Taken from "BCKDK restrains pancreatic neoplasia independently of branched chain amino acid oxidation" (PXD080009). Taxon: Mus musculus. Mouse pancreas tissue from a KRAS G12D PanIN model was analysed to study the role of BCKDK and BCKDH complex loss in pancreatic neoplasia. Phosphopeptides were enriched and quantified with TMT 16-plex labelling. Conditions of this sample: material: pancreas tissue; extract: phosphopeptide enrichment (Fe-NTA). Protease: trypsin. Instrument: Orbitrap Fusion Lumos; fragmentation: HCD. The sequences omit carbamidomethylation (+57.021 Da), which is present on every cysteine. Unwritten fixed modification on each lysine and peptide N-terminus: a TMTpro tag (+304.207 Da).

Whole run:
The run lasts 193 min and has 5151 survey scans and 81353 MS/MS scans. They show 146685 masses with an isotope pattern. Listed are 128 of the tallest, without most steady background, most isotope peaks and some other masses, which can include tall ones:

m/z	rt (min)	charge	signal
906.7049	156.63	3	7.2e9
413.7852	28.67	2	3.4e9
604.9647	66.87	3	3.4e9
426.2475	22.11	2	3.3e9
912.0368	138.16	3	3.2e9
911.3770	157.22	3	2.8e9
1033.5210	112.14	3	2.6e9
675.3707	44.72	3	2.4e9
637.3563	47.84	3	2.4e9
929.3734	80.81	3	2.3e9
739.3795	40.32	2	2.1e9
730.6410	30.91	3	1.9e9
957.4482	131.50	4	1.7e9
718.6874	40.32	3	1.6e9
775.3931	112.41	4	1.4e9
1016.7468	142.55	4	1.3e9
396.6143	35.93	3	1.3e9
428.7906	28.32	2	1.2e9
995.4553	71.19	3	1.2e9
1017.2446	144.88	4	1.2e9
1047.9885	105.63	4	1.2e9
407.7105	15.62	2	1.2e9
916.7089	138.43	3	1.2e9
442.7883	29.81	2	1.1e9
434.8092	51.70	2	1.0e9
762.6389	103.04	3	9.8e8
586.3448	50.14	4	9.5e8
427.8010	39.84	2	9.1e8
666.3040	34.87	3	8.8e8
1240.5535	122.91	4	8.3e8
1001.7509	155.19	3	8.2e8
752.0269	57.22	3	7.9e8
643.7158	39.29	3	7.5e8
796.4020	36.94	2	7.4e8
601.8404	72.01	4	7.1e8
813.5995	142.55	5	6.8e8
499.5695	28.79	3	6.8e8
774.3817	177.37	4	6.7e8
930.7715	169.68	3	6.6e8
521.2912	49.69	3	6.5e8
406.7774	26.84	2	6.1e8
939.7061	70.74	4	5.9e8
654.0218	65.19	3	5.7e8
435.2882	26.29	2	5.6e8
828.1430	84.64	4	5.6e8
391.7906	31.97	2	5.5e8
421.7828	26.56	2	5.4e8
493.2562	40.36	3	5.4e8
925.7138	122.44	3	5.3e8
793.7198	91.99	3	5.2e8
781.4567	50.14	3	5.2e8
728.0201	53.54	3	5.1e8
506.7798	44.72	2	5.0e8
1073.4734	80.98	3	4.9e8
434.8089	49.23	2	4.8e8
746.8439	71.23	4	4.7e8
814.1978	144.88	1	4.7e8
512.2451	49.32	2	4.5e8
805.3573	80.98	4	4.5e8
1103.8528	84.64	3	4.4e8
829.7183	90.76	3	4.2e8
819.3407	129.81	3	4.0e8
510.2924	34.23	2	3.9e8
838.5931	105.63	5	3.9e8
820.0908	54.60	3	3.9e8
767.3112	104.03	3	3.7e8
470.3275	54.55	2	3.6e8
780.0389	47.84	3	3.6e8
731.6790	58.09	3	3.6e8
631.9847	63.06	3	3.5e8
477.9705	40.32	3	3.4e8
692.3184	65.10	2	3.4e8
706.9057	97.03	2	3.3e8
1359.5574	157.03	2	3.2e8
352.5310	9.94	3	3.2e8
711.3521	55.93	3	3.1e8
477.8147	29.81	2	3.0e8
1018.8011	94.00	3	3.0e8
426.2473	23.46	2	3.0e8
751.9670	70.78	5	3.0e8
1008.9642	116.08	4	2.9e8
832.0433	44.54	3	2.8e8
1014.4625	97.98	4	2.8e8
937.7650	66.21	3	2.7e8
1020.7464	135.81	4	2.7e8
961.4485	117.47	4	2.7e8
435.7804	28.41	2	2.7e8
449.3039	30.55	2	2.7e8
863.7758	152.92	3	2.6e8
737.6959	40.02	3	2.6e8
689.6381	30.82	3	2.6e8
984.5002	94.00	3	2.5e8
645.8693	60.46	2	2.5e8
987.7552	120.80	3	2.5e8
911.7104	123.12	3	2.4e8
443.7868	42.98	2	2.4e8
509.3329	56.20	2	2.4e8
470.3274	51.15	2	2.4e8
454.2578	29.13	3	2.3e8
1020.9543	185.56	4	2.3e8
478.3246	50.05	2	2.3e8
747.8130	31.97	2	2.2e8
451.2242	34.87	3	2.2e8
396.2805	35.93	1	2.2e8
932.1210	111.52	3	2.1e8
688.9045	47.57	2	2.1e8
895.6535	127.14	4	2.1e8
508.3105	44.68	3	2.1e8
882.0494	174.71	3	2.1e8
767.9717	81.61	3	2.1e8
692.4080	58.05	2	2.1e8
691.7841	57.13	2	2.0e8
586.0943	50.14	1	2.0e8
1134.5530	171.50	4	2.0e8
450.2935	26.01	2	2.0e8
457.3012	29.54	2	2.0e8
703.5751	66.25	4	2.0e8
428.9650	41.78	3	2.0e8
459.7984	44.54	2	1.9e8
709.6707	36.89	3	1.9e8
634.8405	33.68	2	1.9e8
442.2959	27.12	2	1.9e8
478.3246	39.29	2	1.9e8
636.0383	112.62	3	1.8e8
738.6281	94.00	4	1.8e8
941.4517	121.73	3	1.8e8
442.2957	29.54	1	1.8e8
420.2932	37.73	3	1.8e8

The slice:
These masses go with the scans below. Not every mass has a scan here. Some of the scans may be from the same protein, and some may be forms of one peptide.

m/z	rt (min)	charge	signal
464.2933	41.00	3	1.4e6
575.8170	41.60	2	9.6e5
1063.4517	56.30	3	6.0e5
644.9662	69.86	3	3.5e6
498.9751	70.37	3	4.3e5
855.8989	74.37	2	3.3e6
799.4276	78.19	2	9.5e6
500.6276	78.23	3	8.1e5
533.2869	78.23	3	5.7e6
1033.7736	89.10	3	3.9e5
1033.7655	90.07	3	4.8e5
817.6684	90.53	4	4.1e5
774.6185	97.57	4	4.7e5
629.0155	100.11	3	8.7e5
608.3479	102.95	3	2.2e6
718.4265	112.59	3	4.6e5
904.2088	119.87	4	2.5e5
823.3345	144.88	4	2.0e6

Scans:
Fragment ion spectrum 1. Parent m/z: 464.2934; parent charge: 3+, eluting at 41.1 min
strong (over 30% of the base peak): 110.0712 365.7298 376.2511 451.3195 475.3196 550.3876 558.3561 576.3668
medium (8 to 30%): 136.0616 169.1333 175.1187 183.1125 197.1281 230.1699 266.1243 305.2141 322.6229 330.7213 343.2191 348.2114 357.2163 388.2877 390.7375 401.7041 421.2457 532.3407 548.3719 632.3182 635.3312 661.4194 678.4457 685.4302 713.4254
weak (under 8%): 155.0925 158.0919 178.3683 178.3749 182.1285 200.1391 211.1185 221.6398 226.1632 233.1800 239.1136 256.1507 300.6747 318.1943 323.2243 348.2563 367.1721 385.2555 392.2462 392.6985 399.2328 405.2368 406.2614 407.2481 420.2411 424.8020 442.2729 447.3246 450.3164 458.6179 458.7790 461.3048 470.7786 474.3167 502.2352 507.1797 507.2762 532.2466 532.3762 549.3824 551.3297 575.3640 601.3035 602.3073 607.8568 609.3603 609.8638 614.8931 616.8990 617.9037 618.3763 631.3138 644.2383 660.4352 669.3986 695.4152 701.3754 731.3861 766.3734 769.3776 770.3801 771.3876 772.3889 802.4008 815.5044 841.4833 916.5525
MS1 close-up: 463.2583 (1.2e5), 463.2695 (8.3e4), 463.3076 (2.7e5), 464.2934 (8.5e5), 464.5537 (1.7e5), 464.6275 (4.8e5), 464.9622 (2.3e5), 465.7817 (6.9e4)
ID: AVTHQVK (confidence 99%)
Fragment assignments: {"110.0712": "imm H", "211.1185": "internal TH-CO", "226.1632": "y1 2+", "239.1136": "internal TH", "266.1243": "internal HQ", "305.2141": "whole tag", "348.2114": "b4-H2O 2+", "348.2563": "a1", "357.2163": "b4 2+", "367.1721": "internal THQ", "376.2511": "b1", "421.2457": "b5 2+", "447.3246": "a2", "451.3195": "y1", "458.6179": "p-NH3 3+", "458.7790": "y5 2+", "470.7786": "b6 2+", "475.3196": "b2", "532.3762": "y2-H2O", "548.3719": "a3", "550.3876": "y2", "558.3561": "b3-H2O", "576.3668": "b3", "660.4352": "y3-H2O", "661.4194": "y3-NH3", "678.4457": "y3", "685.4302": "a4", "695.4152": "b4-H2O", "713.4254": "b4", "815.5044": "y4", "841.4833": "b5", "916.5525": "y5"}

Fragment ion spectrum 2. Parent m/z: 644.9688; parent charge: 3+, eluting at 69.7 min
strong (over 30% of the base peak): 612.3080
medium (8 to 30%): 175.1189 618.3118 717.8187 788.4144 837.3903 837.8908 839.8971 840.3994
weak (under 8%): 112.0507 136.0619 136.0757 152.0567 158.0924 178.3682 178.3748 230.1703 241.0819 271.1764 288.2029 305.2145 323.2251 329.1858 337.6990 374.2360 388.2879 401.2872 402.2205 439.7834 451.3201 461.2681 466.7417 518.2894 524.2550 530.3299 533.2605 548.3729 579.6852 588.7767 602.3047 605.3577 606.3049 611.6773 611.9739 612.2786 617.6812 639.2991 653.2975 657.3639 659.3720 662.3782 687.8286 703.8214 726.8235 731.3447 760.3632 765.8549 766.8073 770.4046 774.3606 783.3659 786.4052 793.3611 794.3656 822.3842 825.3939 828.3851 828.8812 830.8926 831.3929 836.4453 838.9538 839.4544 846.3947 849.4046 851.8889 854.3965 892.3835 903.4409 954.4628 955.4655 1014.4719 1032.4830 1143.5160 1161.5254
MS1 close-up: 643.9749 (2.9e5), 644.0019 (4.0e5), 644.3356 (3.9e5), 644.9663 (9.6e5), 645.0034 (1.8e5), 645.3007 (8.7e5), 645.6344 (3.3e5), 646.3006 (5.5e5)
ID: S[+79.9663]SGREEDEEELLR (confidence 90%); else SS[+79.9663]GREEDEEELLR (confidence 5%)
Fragment assignments for the leading candidate: {"158.0924": "y1-NH3", "175.1189": "y1", "271.1764": "y2-NH3", "288.2029": "y2", "305.2145": "whole tag", "337.6990": "b4-H3PO4 2+", "401.2872": "y3", "402.2205": "b5-H3PO4 2+", "461.2681": "b2-H3PO4", "466.7417": "b6-H3PO4 2+", "518.2894": "b3-H3PO4", "524.2550": "b7-H3PO4 2+", "530.3299": "y4", "588.7767": "b8-H3PO4 2+", "612.3080": "p-H3PO4 3+", "653.2975": "b9-H3PO4 2+", "659.3720": "y5", "687.8286": "y11 2+", "717.8187": "b10-H3PO4 2+", "731.3447": "y12 2+", "766.8073": "b10 2+", "770.4046": "y6-H2O", "774.3606": "b11-H3PO4 2+", "788.4144": "y6", "903.4409": "y7", "1014.4719": "y8-H2O", "1032.4830": "y8", "1143.5160": "y9-H2O", "1161.5254": "y9"}

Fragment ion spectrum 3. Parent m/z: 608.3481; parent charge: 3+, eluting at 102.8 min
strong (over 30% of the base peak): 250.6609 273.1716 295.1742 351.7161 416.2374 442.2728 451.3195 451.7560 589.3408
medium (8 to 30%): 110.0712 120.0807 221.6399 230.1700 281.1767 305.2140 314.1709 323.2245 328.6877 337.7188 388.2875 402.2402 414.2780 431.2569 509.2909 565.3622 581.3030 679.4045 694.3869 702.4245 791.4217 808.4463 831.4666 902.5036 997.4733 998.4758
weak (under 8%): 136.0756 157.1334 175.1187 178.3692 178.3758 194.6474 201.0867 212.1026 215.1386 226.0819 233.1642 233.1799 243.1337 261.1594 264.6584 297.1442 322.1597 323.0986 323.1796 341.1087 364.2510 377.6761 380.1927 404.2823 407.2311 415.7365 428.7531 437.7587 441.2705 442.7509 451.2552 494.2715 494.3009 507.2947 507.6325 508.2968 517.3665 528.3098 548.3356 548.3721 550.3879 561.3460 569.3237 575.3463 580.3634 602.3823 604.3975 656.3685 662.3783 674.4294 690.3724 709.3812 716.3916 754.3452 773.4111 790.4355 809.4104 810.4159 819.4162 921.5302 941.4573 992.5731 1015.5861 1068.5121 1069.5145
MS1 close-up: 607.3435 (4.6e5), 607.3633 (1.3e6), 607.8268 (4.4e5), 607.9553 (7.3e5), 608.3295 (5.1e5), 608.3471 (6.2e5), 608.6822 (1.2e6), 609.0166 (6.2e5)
ID: HFLEAIENNK (confidence 99%)
Fragment assignments: {"110.0712": "imm H", "120.0807": "imm F", "201.0867": "internal EA", "215.1386": "internal LE-CO", "221.6399": "b1 2+", "233.1642": "internal FL-CO", "243.1337": "internal LE", "261.1594": "internal FL", "295.1742": "b2 2+", "305.2140": "whole tag", "314.1709": "internal LEA", "351.7161": "b3 2+", "407.2311": "b4-H2O 2+", "414.2780": "a1", "416.2374": "b4 2+", "442.2728": "b1", "442.7509": "b5-H2O 2+", "451.3195": "y1", "451.7560": "b5 2+", "508.2968": "b6 2+", "548.3356": "y2-NH3", "561.3460": "a2", "565.3622": "y2", "589.3408": "b2", "662.3783": "y3-NH3", "674.4294": "a3", "679.4045": "y3", "702.4245": "b3", "790.4355": "y4-H2O", "791.4217": "y4-NH3", "808.4463": "y4", "831.4666": "b4", "902.5036": "b5", "921.5302": "y5", "992.5731": "y6", "1015.5861": "b6"}

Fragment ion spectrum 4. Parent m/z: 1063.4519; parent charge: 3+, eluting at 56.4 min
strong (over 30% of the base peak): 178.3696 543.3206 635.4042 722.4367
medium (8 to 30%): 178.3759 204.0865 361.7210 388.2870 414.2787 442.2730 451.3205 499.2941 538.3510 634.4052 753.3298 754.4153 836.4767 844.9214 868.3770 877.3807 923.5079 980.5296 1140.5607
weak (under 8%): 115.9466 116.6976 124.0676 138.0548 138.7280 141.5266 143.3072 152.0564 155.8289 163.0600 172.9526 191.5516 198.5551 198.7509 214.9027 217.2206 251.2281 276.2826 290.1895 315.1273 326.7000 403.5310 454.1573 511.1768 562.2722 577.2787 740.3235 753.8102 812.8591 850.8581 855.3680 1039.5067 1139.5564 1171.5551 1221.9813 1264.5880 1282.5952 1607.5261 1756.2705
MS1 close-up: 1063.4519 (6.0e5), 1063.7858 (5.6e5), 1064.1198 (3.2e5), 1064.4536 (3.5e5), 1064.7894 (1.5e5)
ID: HTPNTS[+79.9663]DNEGS[+79.9663]DTEVCGSNSPSK (confidence 75%); else HTPNT[+79.9663]SDNEGS[+79.9663]DTEVCGSNSPSK (confidence 20%)
Fragment assignments for the leading candidate: {"361.7210": "y4 2+", "414.2787": "a1", "442.2730": "b1", "451.3205": "y1", "538.3510": "y2", "543.3206": "b2", "562.2722": "y8-NH3 2+", "577.2787": "b8-H3PO4 2+", "635.4042": "y3", "722.4367": "y4", "753.8102": "b11-H3PO4 2+", "754.4153": "b4", "836.4767": "y5", "923.5079": "y6", "980.5296": "y7", "1039.5067": "b7-H3PO4", "1140.5607": "y8", "1282.5952": "b9-H3PO4"}

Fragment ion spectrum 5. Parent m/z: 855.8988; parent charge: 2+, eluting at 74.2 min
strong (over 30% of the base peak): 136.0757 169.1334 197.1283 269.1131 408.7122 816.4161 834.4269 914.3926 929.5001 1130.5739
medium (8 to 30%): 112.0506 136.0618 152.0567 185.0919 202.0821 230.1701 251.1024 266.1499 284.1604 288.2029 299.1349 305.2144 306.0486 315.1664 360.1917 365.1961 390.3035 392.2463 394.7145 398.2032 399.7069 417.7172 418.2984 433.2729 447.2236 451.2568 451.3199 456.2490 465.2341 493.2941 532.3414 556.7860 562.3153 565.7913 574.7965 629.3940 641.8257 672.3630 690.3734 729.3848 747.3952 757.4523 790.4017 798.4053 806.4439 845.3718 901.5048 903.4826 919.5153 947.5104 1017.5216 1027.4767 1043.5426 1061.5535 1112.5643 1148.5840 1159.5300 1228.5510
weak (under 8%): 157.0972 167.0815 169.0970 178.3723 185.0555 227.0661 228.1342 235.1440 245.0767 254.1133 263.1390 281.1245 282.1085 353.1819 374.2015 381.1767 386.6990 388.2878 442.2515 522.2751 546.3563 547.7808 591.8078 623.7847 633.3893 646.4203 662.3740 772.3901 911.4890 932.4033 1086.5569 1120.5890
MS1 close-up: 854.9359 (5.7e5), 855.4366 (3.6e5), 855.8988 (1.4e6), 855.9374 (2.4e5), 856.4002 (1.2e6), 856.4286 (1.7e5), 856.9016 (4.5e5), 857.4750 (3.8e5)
ID: STS[+79.9663]QGSINSPVYS (confidence 98%)
Fragment assignments: {"136.0757": "imm Y", "251.1024": "y2-H2O", "266.1499": "internal SPV-H2O", "269.1131": "y2", "281.1245": "internal NSP-H2O", "284.1604": "internal SPV", "299.1349": "internal NSP", "305.2144": "whole tag", "315.1664": "internal SIN", "360.1917": "internal PVY", "392.2463": "b1", "398.2032": "internal NSPV", "447.2236": "y4-H2O", "465.2341": "y4", "493.2941": "b2", "562.3153": "b3-H3PO4", "690.3734": "b4-H3PO4", "747.3952": "b5-H3PO4", "834.4269": "b6-H3PO4", "845.3718": "b5", "914.3926": "b6-H2O", "932.4033": "b6", "947.5104": "b7-H3PO4", "1027.4767": "b7-H2O", "1061.5535": "b8-H3PO4", "1148.5840": "b9-H3PO4", "1159.5300": "b8", "1228.5510": "b9-H2O"}

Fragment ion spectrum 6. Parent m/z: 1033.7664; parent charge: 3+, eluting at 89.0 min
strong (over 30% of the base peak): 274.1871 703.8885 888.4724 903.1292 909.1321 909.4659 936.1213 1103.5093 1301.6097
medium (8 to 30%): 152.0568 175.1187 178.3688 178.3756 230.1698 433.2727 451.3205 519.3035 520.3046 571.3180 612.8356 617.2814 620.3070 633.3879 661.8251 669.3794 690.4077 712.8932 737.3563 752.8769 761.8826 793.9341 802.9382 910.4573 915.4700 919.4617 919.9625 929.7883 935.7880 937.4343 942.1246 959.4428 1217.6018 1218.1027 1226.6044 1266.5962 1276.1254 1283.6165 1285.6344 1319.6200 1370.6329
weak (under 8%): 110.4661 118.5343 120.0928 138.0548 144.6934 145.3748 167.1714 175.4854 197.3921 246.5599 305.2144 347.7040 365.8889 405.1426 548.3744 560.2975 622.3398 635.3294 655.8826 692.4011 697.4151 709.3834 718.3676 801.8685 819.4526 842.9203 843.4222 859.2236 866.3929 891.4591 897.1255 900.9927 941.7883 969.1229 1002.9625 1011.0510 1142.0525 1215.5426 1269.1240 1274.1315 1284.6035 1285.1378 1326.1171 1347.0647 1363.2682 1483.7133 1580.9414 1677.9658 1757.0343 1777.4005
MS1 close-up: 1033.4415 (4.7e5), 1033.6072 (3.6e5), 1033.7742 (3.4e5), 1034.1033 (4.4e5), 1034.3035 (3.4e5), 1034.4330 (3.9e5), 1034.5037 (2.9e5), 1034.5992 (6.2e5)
ID: QSLGES[+79.9663]PRT[+79.9663]LS[+79.9663]PTPS[+79.9663]AEGYQDVR (confidence 90%); else QSLGES[+79.9663]PRT[+79.9663]LS[+79.9663]PT[+79.9663]PSAEGYQDVR (confidence 5%)
Fragment assignments for the leading candidate: {"175.1187": "y1", "274.1871": "y2", "305.2144": "whole tag", "433.2727": "b1", "520.3046": "b2", "571.3180": "b8-H3PO4 2+", "620.3070": "b8 2+", "633.3879": "b3", "661.8251": "b9-H3PO4 2+", "690.4077": "b4", "718.3676": "b10-H3PO4 2+", "737.3563": "y6", "801.8685": "b11-H3PO4 2+", "819.4526": "b5", "866.3929": "y7", "888.4724": "b6-H3PO4", "937.4343": "y8", "1103.5093": "y10-H3PO4", "1301.6097": "y12-H3PO4"}

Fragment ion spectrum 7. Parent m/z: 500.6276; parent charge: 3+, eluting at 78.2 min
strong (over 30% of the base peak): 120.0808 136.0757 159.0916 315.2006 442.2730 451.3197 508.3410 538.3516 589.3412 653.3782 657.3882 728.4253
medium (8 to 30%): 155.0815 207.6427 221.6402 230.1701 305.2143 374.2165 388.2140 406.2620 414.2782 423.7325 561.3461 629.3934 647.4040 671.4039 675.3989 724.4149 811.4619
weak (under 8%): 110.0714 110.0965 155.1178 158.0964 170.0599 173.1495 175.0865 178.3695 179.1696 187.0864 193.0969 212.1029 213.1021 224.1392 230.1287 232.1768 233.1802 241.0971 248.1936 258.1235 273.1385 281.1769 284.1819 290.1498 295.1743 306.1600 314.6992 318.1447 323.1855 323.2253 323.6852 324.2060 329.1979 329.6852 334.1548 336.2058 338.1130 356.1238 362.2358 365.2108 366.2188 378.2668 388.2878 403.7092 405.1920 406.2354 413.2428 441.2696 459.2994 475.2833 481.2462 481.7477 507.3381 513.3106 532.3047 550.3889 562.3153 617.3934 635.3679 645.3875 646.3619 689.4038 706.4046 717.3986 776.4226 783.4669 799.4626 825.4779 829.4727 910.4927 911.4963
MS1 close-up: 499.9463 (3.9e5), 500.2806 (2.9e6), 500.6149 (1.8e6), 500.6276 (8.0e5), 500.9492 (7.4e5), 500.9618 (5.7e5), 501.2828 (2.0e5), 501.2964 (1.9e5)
ID: TS[-18.0106]SLPGYGK (confidence 50%); else TSS[-18.0106]LPGYGK (confidence 35%)
Fragment assignments for the leading candidate: {"136.0757": "imm Y", "305.2143": "whole tag", "318.1447": "internal PGY", "336.2058": "y3 2+", "378.2668": "a1", "406.2620": "b1", "413.2428": "y5 2+", "451.3197": "y1", "475.2833": "b2", "508.3410": "y2", "562.3153": "b3", "647.4040": "a4", "657.3882": "b4-H2O", "671.4039": "y3", "675.3989": "b4", "728.4253": "y4", "811.4619": "b6-H2O", "825.4779": "y5", "829.4727": "b6"}

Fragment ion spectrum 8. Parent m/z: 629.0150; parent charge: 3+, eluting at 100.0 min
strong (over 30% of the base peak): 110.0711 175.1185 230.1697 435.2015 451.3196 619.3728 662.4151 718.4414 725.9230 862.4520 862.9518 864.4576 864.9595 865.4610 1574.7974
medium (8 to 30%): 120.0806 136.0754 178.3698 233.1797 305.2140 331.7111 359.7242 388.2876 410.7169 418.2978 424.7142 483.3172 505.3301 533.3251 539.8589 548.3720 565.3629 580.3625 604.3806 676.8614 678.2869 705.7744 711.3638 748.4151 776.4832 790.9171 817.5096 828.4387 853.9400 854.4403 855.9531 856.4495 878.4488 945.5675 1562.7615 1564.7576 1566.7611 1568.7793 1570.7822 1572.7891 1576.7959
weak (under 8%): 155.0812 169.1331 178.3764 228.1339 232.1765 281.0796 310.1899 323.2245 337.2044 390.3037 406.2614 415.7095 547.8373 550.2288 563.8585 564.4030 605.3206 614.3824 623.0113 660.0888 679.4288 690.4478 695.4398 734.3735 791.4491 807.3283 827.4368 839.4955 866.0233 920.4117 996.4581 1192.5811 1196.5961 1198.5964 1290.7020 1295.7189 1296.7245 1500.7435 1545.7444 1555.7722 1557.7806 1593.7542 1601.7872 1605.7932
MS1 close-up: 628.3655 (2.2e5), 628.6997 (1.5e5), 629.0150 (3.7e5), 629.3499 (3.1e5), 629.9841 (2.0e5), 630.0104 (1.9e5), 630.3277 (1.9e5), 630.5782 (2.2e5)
ID: IDKLEQDMER (confidence 99%)
Fragment assignments: {"175.1185": "y1", "305.2140": "whole tag", "390.3037": "a1", "418.2978": "b1", "435.2015": "y3", "483.3172": "b3 2+", "505.3301": "a2", "533.3251": "b2", "539.8589": "b4 2+", "550.2288": "y4", "604.3806": "b5 2+", "623.0113": "p-H2O 3+", "676.8614": "y8 2+", "678.2869": "y5", "725.9230": "b7 2+", "734.3735": "y9 2+", "791.4491": "b8 2+", "807.3283": "y6", "920.4117": "y7"}
Probably mixed in: TVNVVQFEPNK/3 at m/z 628.37, with y1 451.3196, y2 565.3629, b3 619.3728, y3 662.4151, b4 718.4414, b5 817.5096, b6 945.5675

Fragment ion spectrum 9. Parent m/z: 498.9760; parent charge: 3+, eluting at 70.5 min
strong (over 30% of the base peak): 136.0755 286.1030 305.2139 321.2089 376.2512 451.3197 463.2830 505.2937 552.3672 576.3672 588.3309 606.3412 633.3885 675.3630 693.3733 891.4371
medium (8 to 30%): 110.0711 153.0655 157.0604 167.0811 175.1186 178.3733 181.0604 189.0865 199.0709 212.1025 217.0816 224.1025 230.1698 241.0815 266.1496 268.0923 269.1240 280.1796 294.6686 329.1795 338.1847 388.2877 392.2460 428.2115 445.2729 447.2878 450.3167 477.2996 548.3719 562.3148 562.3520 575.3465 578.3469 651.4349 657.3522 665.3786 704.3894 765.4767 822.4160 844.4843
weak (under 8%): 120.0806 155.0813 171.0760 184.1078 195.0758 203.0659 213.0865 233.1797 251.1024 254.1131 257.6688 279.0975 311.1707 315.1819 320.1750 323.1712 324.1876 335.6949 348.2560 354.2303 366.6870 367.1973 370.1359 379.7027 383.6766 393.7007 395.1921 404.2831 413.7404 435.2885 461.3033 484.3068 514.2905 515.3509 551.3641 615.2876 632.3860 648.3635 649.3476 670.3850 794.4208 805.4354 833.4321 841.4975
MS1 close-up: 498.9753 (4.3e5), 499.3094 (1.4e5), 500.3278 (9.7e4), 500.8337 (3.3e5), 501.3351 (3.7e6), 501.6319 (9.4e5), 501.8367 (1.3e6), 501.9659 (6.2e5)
ID: SALGPNVTK (confidence 99%)
Fragment assignments: {"269.1240": "internal GPN", "305.2139": "whole tag", "311.1707": "internal PNV", "392.2460": "b1", "435.2885": "a2", "445.2729": "b2-H2O", "451.3197": "y1", "463.2830": "b2", "548.3719": "a3", "552.3672": "y2", "576.3672": "b3", "633.3885": "b4", "651.4349": "y3", "765.4767": "y4", "844.4843": "b6"}

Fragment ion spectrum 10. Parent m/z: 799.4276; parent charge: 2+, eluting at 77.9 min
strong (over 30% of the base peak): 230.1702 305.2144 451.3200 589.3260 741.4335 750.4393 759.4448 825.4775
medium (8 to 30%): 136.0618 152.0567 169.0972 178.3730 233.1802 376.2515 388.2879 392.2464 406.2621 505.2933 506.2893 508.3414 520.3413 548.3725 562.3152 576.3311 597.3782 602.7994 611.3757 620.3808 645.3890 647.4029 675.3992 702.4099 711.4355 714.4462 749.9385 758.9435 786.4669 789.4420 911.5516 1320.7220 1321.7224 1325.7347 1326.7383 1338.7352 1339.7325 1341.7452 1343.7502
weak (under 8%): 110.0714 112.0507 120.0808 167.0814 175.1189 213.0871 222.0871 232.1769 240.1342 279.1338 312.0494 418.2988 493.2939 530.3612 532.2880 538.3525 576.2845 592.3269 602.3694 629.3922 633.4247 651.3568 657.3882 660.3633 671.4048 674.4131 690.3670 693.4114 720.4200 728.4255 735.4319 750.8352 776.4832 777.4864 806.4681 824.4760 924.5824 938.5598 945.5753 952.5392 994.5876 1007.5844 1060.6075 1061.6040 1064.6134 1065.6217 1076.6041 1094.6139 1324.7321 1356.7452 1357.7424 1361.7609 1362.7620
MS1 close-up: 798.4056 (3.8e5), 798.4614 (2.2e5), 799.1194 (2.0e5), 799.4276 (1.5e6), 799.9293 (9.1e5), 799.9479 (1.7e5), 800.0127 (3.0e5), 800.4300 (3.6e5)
ID: TSS[+79.9663]LPGYGK (confidence 98%)
Fragment assignments: {"305.2144": "whole tag", "406.2621": "b1", "451.3200": "y1", "493.2939": "b2", "508.3414": "y2", "562.3152": "b3-H3PO4", "671.4048": "y3", "675.3992": "b4-H3PO4", "728.4255": "y4", "750.4393": "p-H3PO4 2+", "825.4775": "y5", "938.5598": "y6", "1007.5844": "y7-H3PO4", "1094.6139": "y8-H3PO4"}

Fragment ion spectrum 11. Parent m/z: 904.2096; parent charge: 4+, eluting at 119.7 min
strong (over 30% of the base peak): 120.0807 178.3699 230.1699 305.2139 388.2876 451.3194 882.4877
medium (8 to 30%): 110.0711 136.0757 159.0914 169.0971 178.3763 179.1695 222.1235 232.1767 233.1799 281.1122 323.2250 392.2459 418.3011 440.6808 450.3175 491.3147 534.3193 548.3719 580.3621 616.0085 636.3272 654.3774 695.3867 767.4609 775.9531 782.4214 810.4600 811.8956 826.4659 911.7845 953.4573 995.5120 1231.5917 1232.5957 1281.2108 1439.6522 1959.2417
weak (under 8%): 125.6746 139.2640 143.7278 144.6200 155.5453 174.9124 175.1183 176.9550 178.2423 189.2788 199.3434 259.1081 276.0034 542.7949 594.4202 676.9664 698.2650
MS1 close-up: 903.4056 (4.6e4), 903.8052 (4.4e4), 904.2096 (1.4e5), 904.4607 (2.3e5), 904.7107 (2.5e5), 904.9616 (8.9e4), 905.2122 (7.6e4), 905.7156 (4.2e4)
ID: SVYIDARDEELEKDTMDNWDEK (confidence 90%)
Fragment assignments: {"136.0757": "imm Y", "159.0914": "imm W", "305.2139": "whole tag", "392.2459": "b1", "451.3194": "y1", "491.3147": "b2", "580.3621": "y2", "654.3774": "b3", "695.3867": "y3", "767.4609": "b4", "882.4877": "b5", "911.7845": "b18 3+", "995.5120": "y5", "1439.6522": "y9-H2O"}

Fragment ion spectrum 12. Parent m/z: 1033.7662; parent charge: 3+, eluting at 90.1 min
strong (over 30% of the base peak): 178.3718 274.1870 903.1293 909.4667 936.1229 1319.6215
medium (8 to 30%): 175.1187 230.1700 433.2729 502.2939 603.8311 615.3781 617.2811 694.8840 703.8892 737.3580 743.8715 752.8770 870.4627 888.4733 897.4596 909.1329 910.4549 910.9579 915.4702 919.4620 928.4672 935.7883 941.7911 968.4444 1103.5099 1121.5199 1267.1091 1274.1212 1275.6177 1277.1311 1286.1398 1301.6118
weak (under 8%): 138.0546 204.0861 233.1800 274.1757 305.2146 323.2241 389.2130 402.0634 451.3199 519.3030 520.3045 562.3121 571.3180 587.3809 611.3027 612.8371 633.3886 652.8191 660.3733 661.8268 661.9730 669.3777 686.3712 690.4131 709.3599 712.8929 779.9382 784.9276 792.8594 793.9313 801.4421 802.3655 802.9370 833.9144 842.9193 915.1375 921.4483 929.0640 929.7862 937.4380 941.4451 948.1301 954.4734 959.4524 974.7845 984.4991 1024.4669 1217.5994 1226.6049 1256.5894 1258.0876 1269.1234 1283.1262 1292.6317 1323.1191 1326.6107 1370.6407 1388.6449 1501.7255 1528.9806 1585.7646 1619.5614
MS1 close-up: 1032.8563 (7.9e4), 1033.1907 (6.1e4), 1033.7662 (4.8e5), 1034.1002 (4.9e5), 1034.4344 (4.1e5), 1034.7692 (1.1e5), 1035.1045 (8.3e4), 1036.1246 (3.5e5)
Same precursor as scan 6. A modification may sit on another residue here, which would move the fragments between the two sites. Recurring here: that scan's b1, b2, b3, b4, y1, y2, y6 and y8.
ID: QSLGES[+79.9663]PRT[+79.9663]LS[+79.9663]PT[+79.9663]PSAEGYQDVR (confidence 70%); else QS[+79.9663]LGES[+79.9663]PRT[+79.9663]LS[+79.9663]PTPSAEGYQDVR (confidence 5%)
Fragment assignments for the leading candidate: {"175.1187": "y1", "274.1870": "y2", "305.2146": "whole tag", "389.2130": "y3", "433.2729": "b1", "502.2939": "b2-H2O", "520.3045": "b2", "571.3180": "b8-H3PO4 2+", "611.3027": "b8-H2O 2+", "615.3781": "b3-H2O", "633.3886": "b3", "661.8268": "b9-H3PO4 2+", "690.4131": "b4", "737.3580": "y6", "801.4421": "b5-H2O", "888.4733": "b6-H3PO4", "937.4380": "y8", "968.4444": "b6-H2O", "1024.4669": "y9", "1103.5099": "y10-H2O", "1121.5199": "y10", "1301.6118": "y12-H3PO4"}

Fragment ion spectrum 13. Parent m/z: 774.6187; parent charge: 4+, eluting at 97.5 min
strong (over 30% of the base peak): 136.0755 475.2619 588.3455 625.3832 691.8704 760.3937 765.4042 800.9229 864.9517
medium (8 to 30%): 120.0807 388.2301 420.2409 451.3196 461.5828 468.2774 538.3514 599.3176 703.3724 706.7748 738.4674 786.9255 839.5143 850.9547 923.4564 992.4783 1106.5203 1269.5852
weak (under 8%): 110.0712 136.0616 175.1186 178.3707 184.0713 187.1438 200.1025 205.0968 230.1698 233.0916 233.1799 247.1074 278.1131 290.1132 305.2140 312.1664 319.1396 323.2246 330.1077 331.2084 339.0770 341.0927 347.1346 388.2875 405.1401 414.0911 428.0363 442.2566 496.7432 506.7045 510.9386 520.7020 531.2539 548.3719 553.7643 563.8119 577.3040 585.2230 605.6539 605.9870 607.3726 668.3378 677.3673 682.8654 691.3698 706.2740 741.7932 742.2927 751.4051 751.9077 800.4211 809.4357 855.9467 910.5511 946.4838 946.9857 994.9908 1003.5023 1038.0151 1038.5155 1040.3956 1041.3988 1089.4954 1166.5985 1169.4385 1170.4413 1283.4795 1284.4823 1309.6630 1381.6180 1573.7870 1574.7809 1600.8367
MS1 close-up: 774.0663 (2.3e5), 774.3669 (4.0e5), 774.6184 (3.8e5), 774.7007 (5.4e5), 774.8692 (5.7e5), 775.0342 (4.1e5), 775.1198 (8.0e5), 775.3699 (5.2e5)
ID: N[+0.9840]GLHRPVSTDFAQY[+79.9663]NSYGDISGGVR (confidence 90%)
Fragment assignments: {"110.0712": "imm H", "120.0807": "imm F", "136.0755": "imm Y", "175.1186": "y1", "200.1025": "internal AQ", "305.2140": "whole tag", "331.2084": "y3", "388.2301": "y4", "420.2409": "b1", "442.2566": "b5 2+", "461.5828": "b10 3+", "475.2619": "y5", "496.7432": "y10-H2O 2+", "553.7643": "y11-H2O 2+", "588.3455": "y6", "682.8654": "b10-H2O 2+", "691.8704": "b10 2+", "703.3724": "y7", "760.3937": "y8", "765.4042": "b11 2+", "800.9229": "b12 2+", "855.9467": "b13-H2O 2+", "864.9517": "b13 2+", "923.4564": "y9", "992.4783": "y10-H2O", "1106.5203": "y11-H2O", "1600.8367": "b12"}

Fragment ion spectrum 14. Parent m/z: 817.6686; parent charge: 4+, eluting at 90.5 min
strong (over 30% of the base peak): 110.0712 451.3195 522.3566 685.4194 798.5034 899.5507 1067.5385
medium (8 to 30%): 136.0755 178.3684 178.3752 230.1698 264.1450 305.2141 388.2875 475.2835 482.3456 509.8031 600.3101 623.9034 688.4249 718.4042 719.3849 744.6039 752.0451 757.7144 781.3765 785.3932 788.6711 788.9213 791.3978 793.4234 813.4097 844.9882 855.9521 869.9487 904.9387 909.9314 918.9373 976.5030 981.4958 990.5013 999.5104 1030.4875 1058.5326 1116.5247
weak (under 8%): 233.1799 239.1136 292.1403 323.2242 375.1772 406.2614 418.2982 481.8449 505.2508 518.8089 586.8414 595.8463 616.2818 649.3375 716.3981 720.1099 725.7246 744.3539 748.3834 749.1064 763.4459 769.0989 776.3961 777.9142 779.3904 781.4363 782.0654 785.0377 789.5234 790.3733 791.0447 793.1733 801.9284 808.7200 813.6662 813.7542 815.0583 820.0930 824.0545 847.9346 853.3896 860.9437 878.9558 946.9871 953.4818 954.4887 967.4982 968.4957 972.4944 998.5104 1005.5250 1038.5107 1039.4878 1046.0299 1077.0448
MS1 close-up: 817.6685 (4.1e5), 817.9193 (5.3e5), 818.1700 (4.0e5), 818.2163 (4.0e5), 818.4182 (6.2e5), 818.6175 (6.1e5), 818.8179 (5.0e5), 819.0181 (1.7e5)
ID: TS[+79.9663]SESIYSRPGSSIPGSPGHTIYAK (confidence 55%); else TSS[+79.9663]ESIYSRPGSSIPGSPGHTIYAK (confidence 25%); else TSSES[+79.9663]IYSRPGSSIPGSPGHTIYAK (confidence 10%); else T[+79.9663]SSESIYSRPGSSIPGSPGHTIYAK (confidence 5%)
Fragment assignments for the leading candidate: {"110.0712": "imm H", "136.0755": "imm Y", "239.1136": "internal HT", "292.1403": "internal PGH", "305.2141": "whole tag", "406.2614": "b1", "451.3195": "y1", "475.2835": "b2-H3PO4", "509.8031": "y6-H2O 2+", "518.8089": "y6 2+", "522.3566": "y2", "586.8414": "y8-H2O 2+", "595.8463": "y8 2+", "649.3375": "b9-H3PO4 2+", "685.4194": "y3", "716.3981": "y11 2+", "790.3733": "b20 3+", "793.1733": "p-H3PO4 4+", "793.4234": "p-H3PO4 4+ isotope", "798.5034": "y4", "813.4097": "p-NH3 4+", "813.6662": "p-NH3 4+ isotope", "824.0545": "b21 3+", "853.3896": "b13-H2O 2+", "869.9487": "b14-H3PO4 2+", "899.5507": "y5", "909.9314": "b14-H2O 2+", "918.9373": "b14 2+", "946.9871": "b16-H3PO4 2+", "990.5013": "b17-H3PO4 2+", "1030.4875": "b17-H2O 2+", "1039.4878": "b17 2+", "1067.5385": "b19-H3PO4 2+", "1116.5247": "b19 2+"}

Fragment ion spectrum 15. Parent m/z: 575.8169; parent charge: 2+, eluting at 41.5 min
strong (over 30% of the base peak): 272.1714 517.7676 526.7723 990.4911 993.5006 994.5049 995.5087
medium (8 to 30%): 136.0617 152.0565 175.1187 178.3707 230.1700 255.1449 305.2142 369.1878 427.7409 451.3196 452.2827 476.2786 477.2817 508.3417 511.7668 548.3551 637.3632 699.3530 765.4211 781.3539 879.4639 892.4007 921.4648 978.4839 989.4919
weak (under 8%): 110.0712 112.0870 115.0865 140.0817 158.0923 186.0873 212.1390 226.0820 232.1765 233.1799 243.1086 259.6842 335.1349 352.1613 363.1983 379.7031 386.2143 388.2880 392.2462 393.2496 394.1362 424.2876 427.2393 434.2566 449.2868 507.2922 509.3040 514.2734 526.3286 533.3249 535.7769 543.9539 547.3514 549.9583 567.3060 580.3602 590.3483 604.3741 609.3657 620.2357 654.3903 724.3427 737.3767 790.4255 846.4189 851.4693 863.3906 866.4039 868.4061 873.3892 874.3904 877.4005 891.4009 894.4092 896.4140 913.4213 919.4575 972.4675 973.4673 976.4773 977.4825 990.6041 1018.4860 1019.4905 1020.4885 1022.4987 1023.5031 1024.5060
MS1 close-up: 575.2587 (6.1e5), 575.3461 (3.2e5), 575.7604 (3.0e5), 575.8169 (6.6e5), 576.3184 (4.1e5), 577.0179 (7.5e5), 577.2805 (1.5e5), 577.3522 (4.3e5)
ID: FGQQNPR (confidence 99%)
Fragment assignments: {"112.0870": "imm R-NH3", "158.0923": "y1-NH3", "175.1187": "y1", "255.1449": "y2-NH3", "272.1714": "y2", "305.2142": "whole tag", "369.1878": "y3-NH3", "386.2143": "y3", "424.2876": "a1", "452.2827": "b1", "509.3040": "b2", "514.2734": "y4", "567.3060": "p-NH3 2+", "609.3657": "a3", "637.3632": "b3", "699.3530": "y6", "765.4211": "b4", "851.4693": "a5", "879.4639": "b5"}

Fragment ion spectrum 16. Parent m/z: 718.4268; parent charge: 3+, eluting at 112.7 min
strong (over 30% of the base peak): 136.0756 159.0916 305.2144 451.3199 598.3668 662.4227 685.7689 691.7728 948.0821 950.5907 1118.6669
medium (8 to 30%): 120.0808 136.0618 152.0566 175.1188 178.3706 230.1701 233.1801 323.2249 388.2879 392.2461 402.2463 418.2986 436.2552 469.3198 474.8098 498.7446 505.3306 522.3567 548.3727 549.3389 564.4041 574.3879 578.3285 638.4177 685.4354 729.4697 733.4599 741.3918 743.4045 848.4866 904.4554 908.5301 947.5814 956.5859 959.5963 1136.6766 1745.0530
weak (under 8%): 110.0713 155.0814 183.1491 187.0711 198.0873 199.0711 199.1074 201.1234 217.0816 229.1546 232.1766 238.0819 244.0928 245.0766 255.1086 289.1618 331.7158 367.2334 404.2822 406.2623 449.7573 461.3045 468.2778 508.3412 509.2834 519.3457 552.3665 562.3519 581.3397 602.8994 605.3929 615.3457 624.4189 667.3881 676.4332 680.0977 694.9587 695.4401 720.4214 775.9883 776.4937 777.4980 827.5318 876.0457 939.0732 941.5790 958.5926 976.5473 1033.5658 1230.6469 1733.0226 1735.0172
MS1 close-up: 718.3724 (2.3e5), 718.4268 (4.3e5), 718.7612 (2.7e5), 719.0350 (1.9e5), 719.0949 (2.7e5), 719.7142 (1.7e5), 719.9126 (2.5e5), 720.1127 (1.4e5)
ID: SIKPLGAIS[+79.9663]PVLNR (confidence 99%)
Fragment assignments: {"175.1188": "y1", "289.1618": "y2", "305.2144": "whole tag", "392.2461": "b1", "402.2463": "y3", "469.3198": "b3 2+", "505.3306": "b2", "574.3879": "b5 2+", "581.3397": "y5-NH3", "598.3668": "y5", "602.8994": "b6 2+", "638.4177": "b7 2+", "667.3881": "y6-H3PO4", "685.7689": "p-H3PO4 3+", "694.9587": "b8 2+", "729.4697": "b9-H3PO4 2+", "775.9883": "y12-H3PO4 2+", "776.4937": "y12-H3PO4 2+ isotope", "827.5318": "b11-H3PO4 2+", "908.5301": "y9-H3PO4", "1118.6669": "y11-H3PO4", "1735.0172": "b11-NH3"}

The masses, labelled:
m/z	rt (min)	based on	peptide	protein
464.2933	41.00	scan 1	AVTHQVK	Zc3h15
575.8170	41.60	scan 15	FGQQNPR	Zc3h15
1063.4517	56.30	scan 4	HTPNTS[+79.9663]DNEGS[+79.9663]DTEVCGSNSPSK (site uncertain)	Pdzd8
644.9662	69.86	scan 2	S[+79.9663]SGREEDEEELLR (site uncertain)	Ablim1
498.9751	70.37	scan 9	SALGPNVTK	Zc3h15
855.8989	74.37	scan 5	STS[+79.9663]QGSINSPVYS	Ablim1
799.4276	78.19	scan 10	TSS[+79.9663]LPGYGK	Ablim1
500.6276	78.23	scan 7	TS[-18.0106]SLPGYGK (site uncertain)	Ablim1
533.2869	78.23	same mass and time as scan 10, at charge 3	TSS[+79.9663]LPGYGK	Ablim1
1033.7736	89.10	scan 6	QSLGES[+79.9663]PRT[+79.9663]LS[+79.9663]PTPS[+79.9663]AEGYQDVR (site uncertain)	Ablim1
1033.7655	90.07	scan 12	QSLGES[+79.9663]PRT[+79.9663]LS[+79.9663]PT[+79.9663]PSAEGYQDVR (uncertain)	Ablim1, if the peptide is right
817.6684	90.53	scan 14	TS[+79.9663]SESIYSRPGSSIPGSPGHTIYAK (site uncertain)	Ablim1
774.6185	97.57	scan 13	N[+0.9840]GLHRPVSTDFAQY[+79.9663]NSYGDISGGVR	Ablim1
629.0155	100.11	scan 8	IDKLEQDMER	Zc3h15
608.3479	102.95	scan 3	HFLEAIENNK	Zc3h15
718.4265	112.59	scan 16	SIKPLGAIS[+79.9663]PVLNR	Pdzd8
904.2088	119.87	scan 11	SVYIDARDEELEKDTMDNWDEK	Zc3h15
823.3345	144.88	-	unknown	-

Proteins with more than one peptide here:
- Scans 1, 3, 8, 9, 11 and 15: 6 peptides of Zinc finger CCCH domain-containing protein 15 (Zc3h15, Q3TIV5). These scans cover residues 45-58, 135-156, 182-191, 241-249 and 267-276 of its 426 residues.
- Scans 2, 5, 6, 7, 10, 13 and 14: 6 peptides of Actin-binding LIM protein 1 (Ablim1, Q8K4G5). These scans cover residues 395-419, 465-487, 494-506, 670-682 and 736-769 of its 861 residues. Scan 12 may belong here too.
- Scans 4 and 16: 2 peptides of PDZ domain-containing protein 8 (Pdzd8, B9EJ80). These scans cover residues 524-537 and 963-985 of its 1147 residues.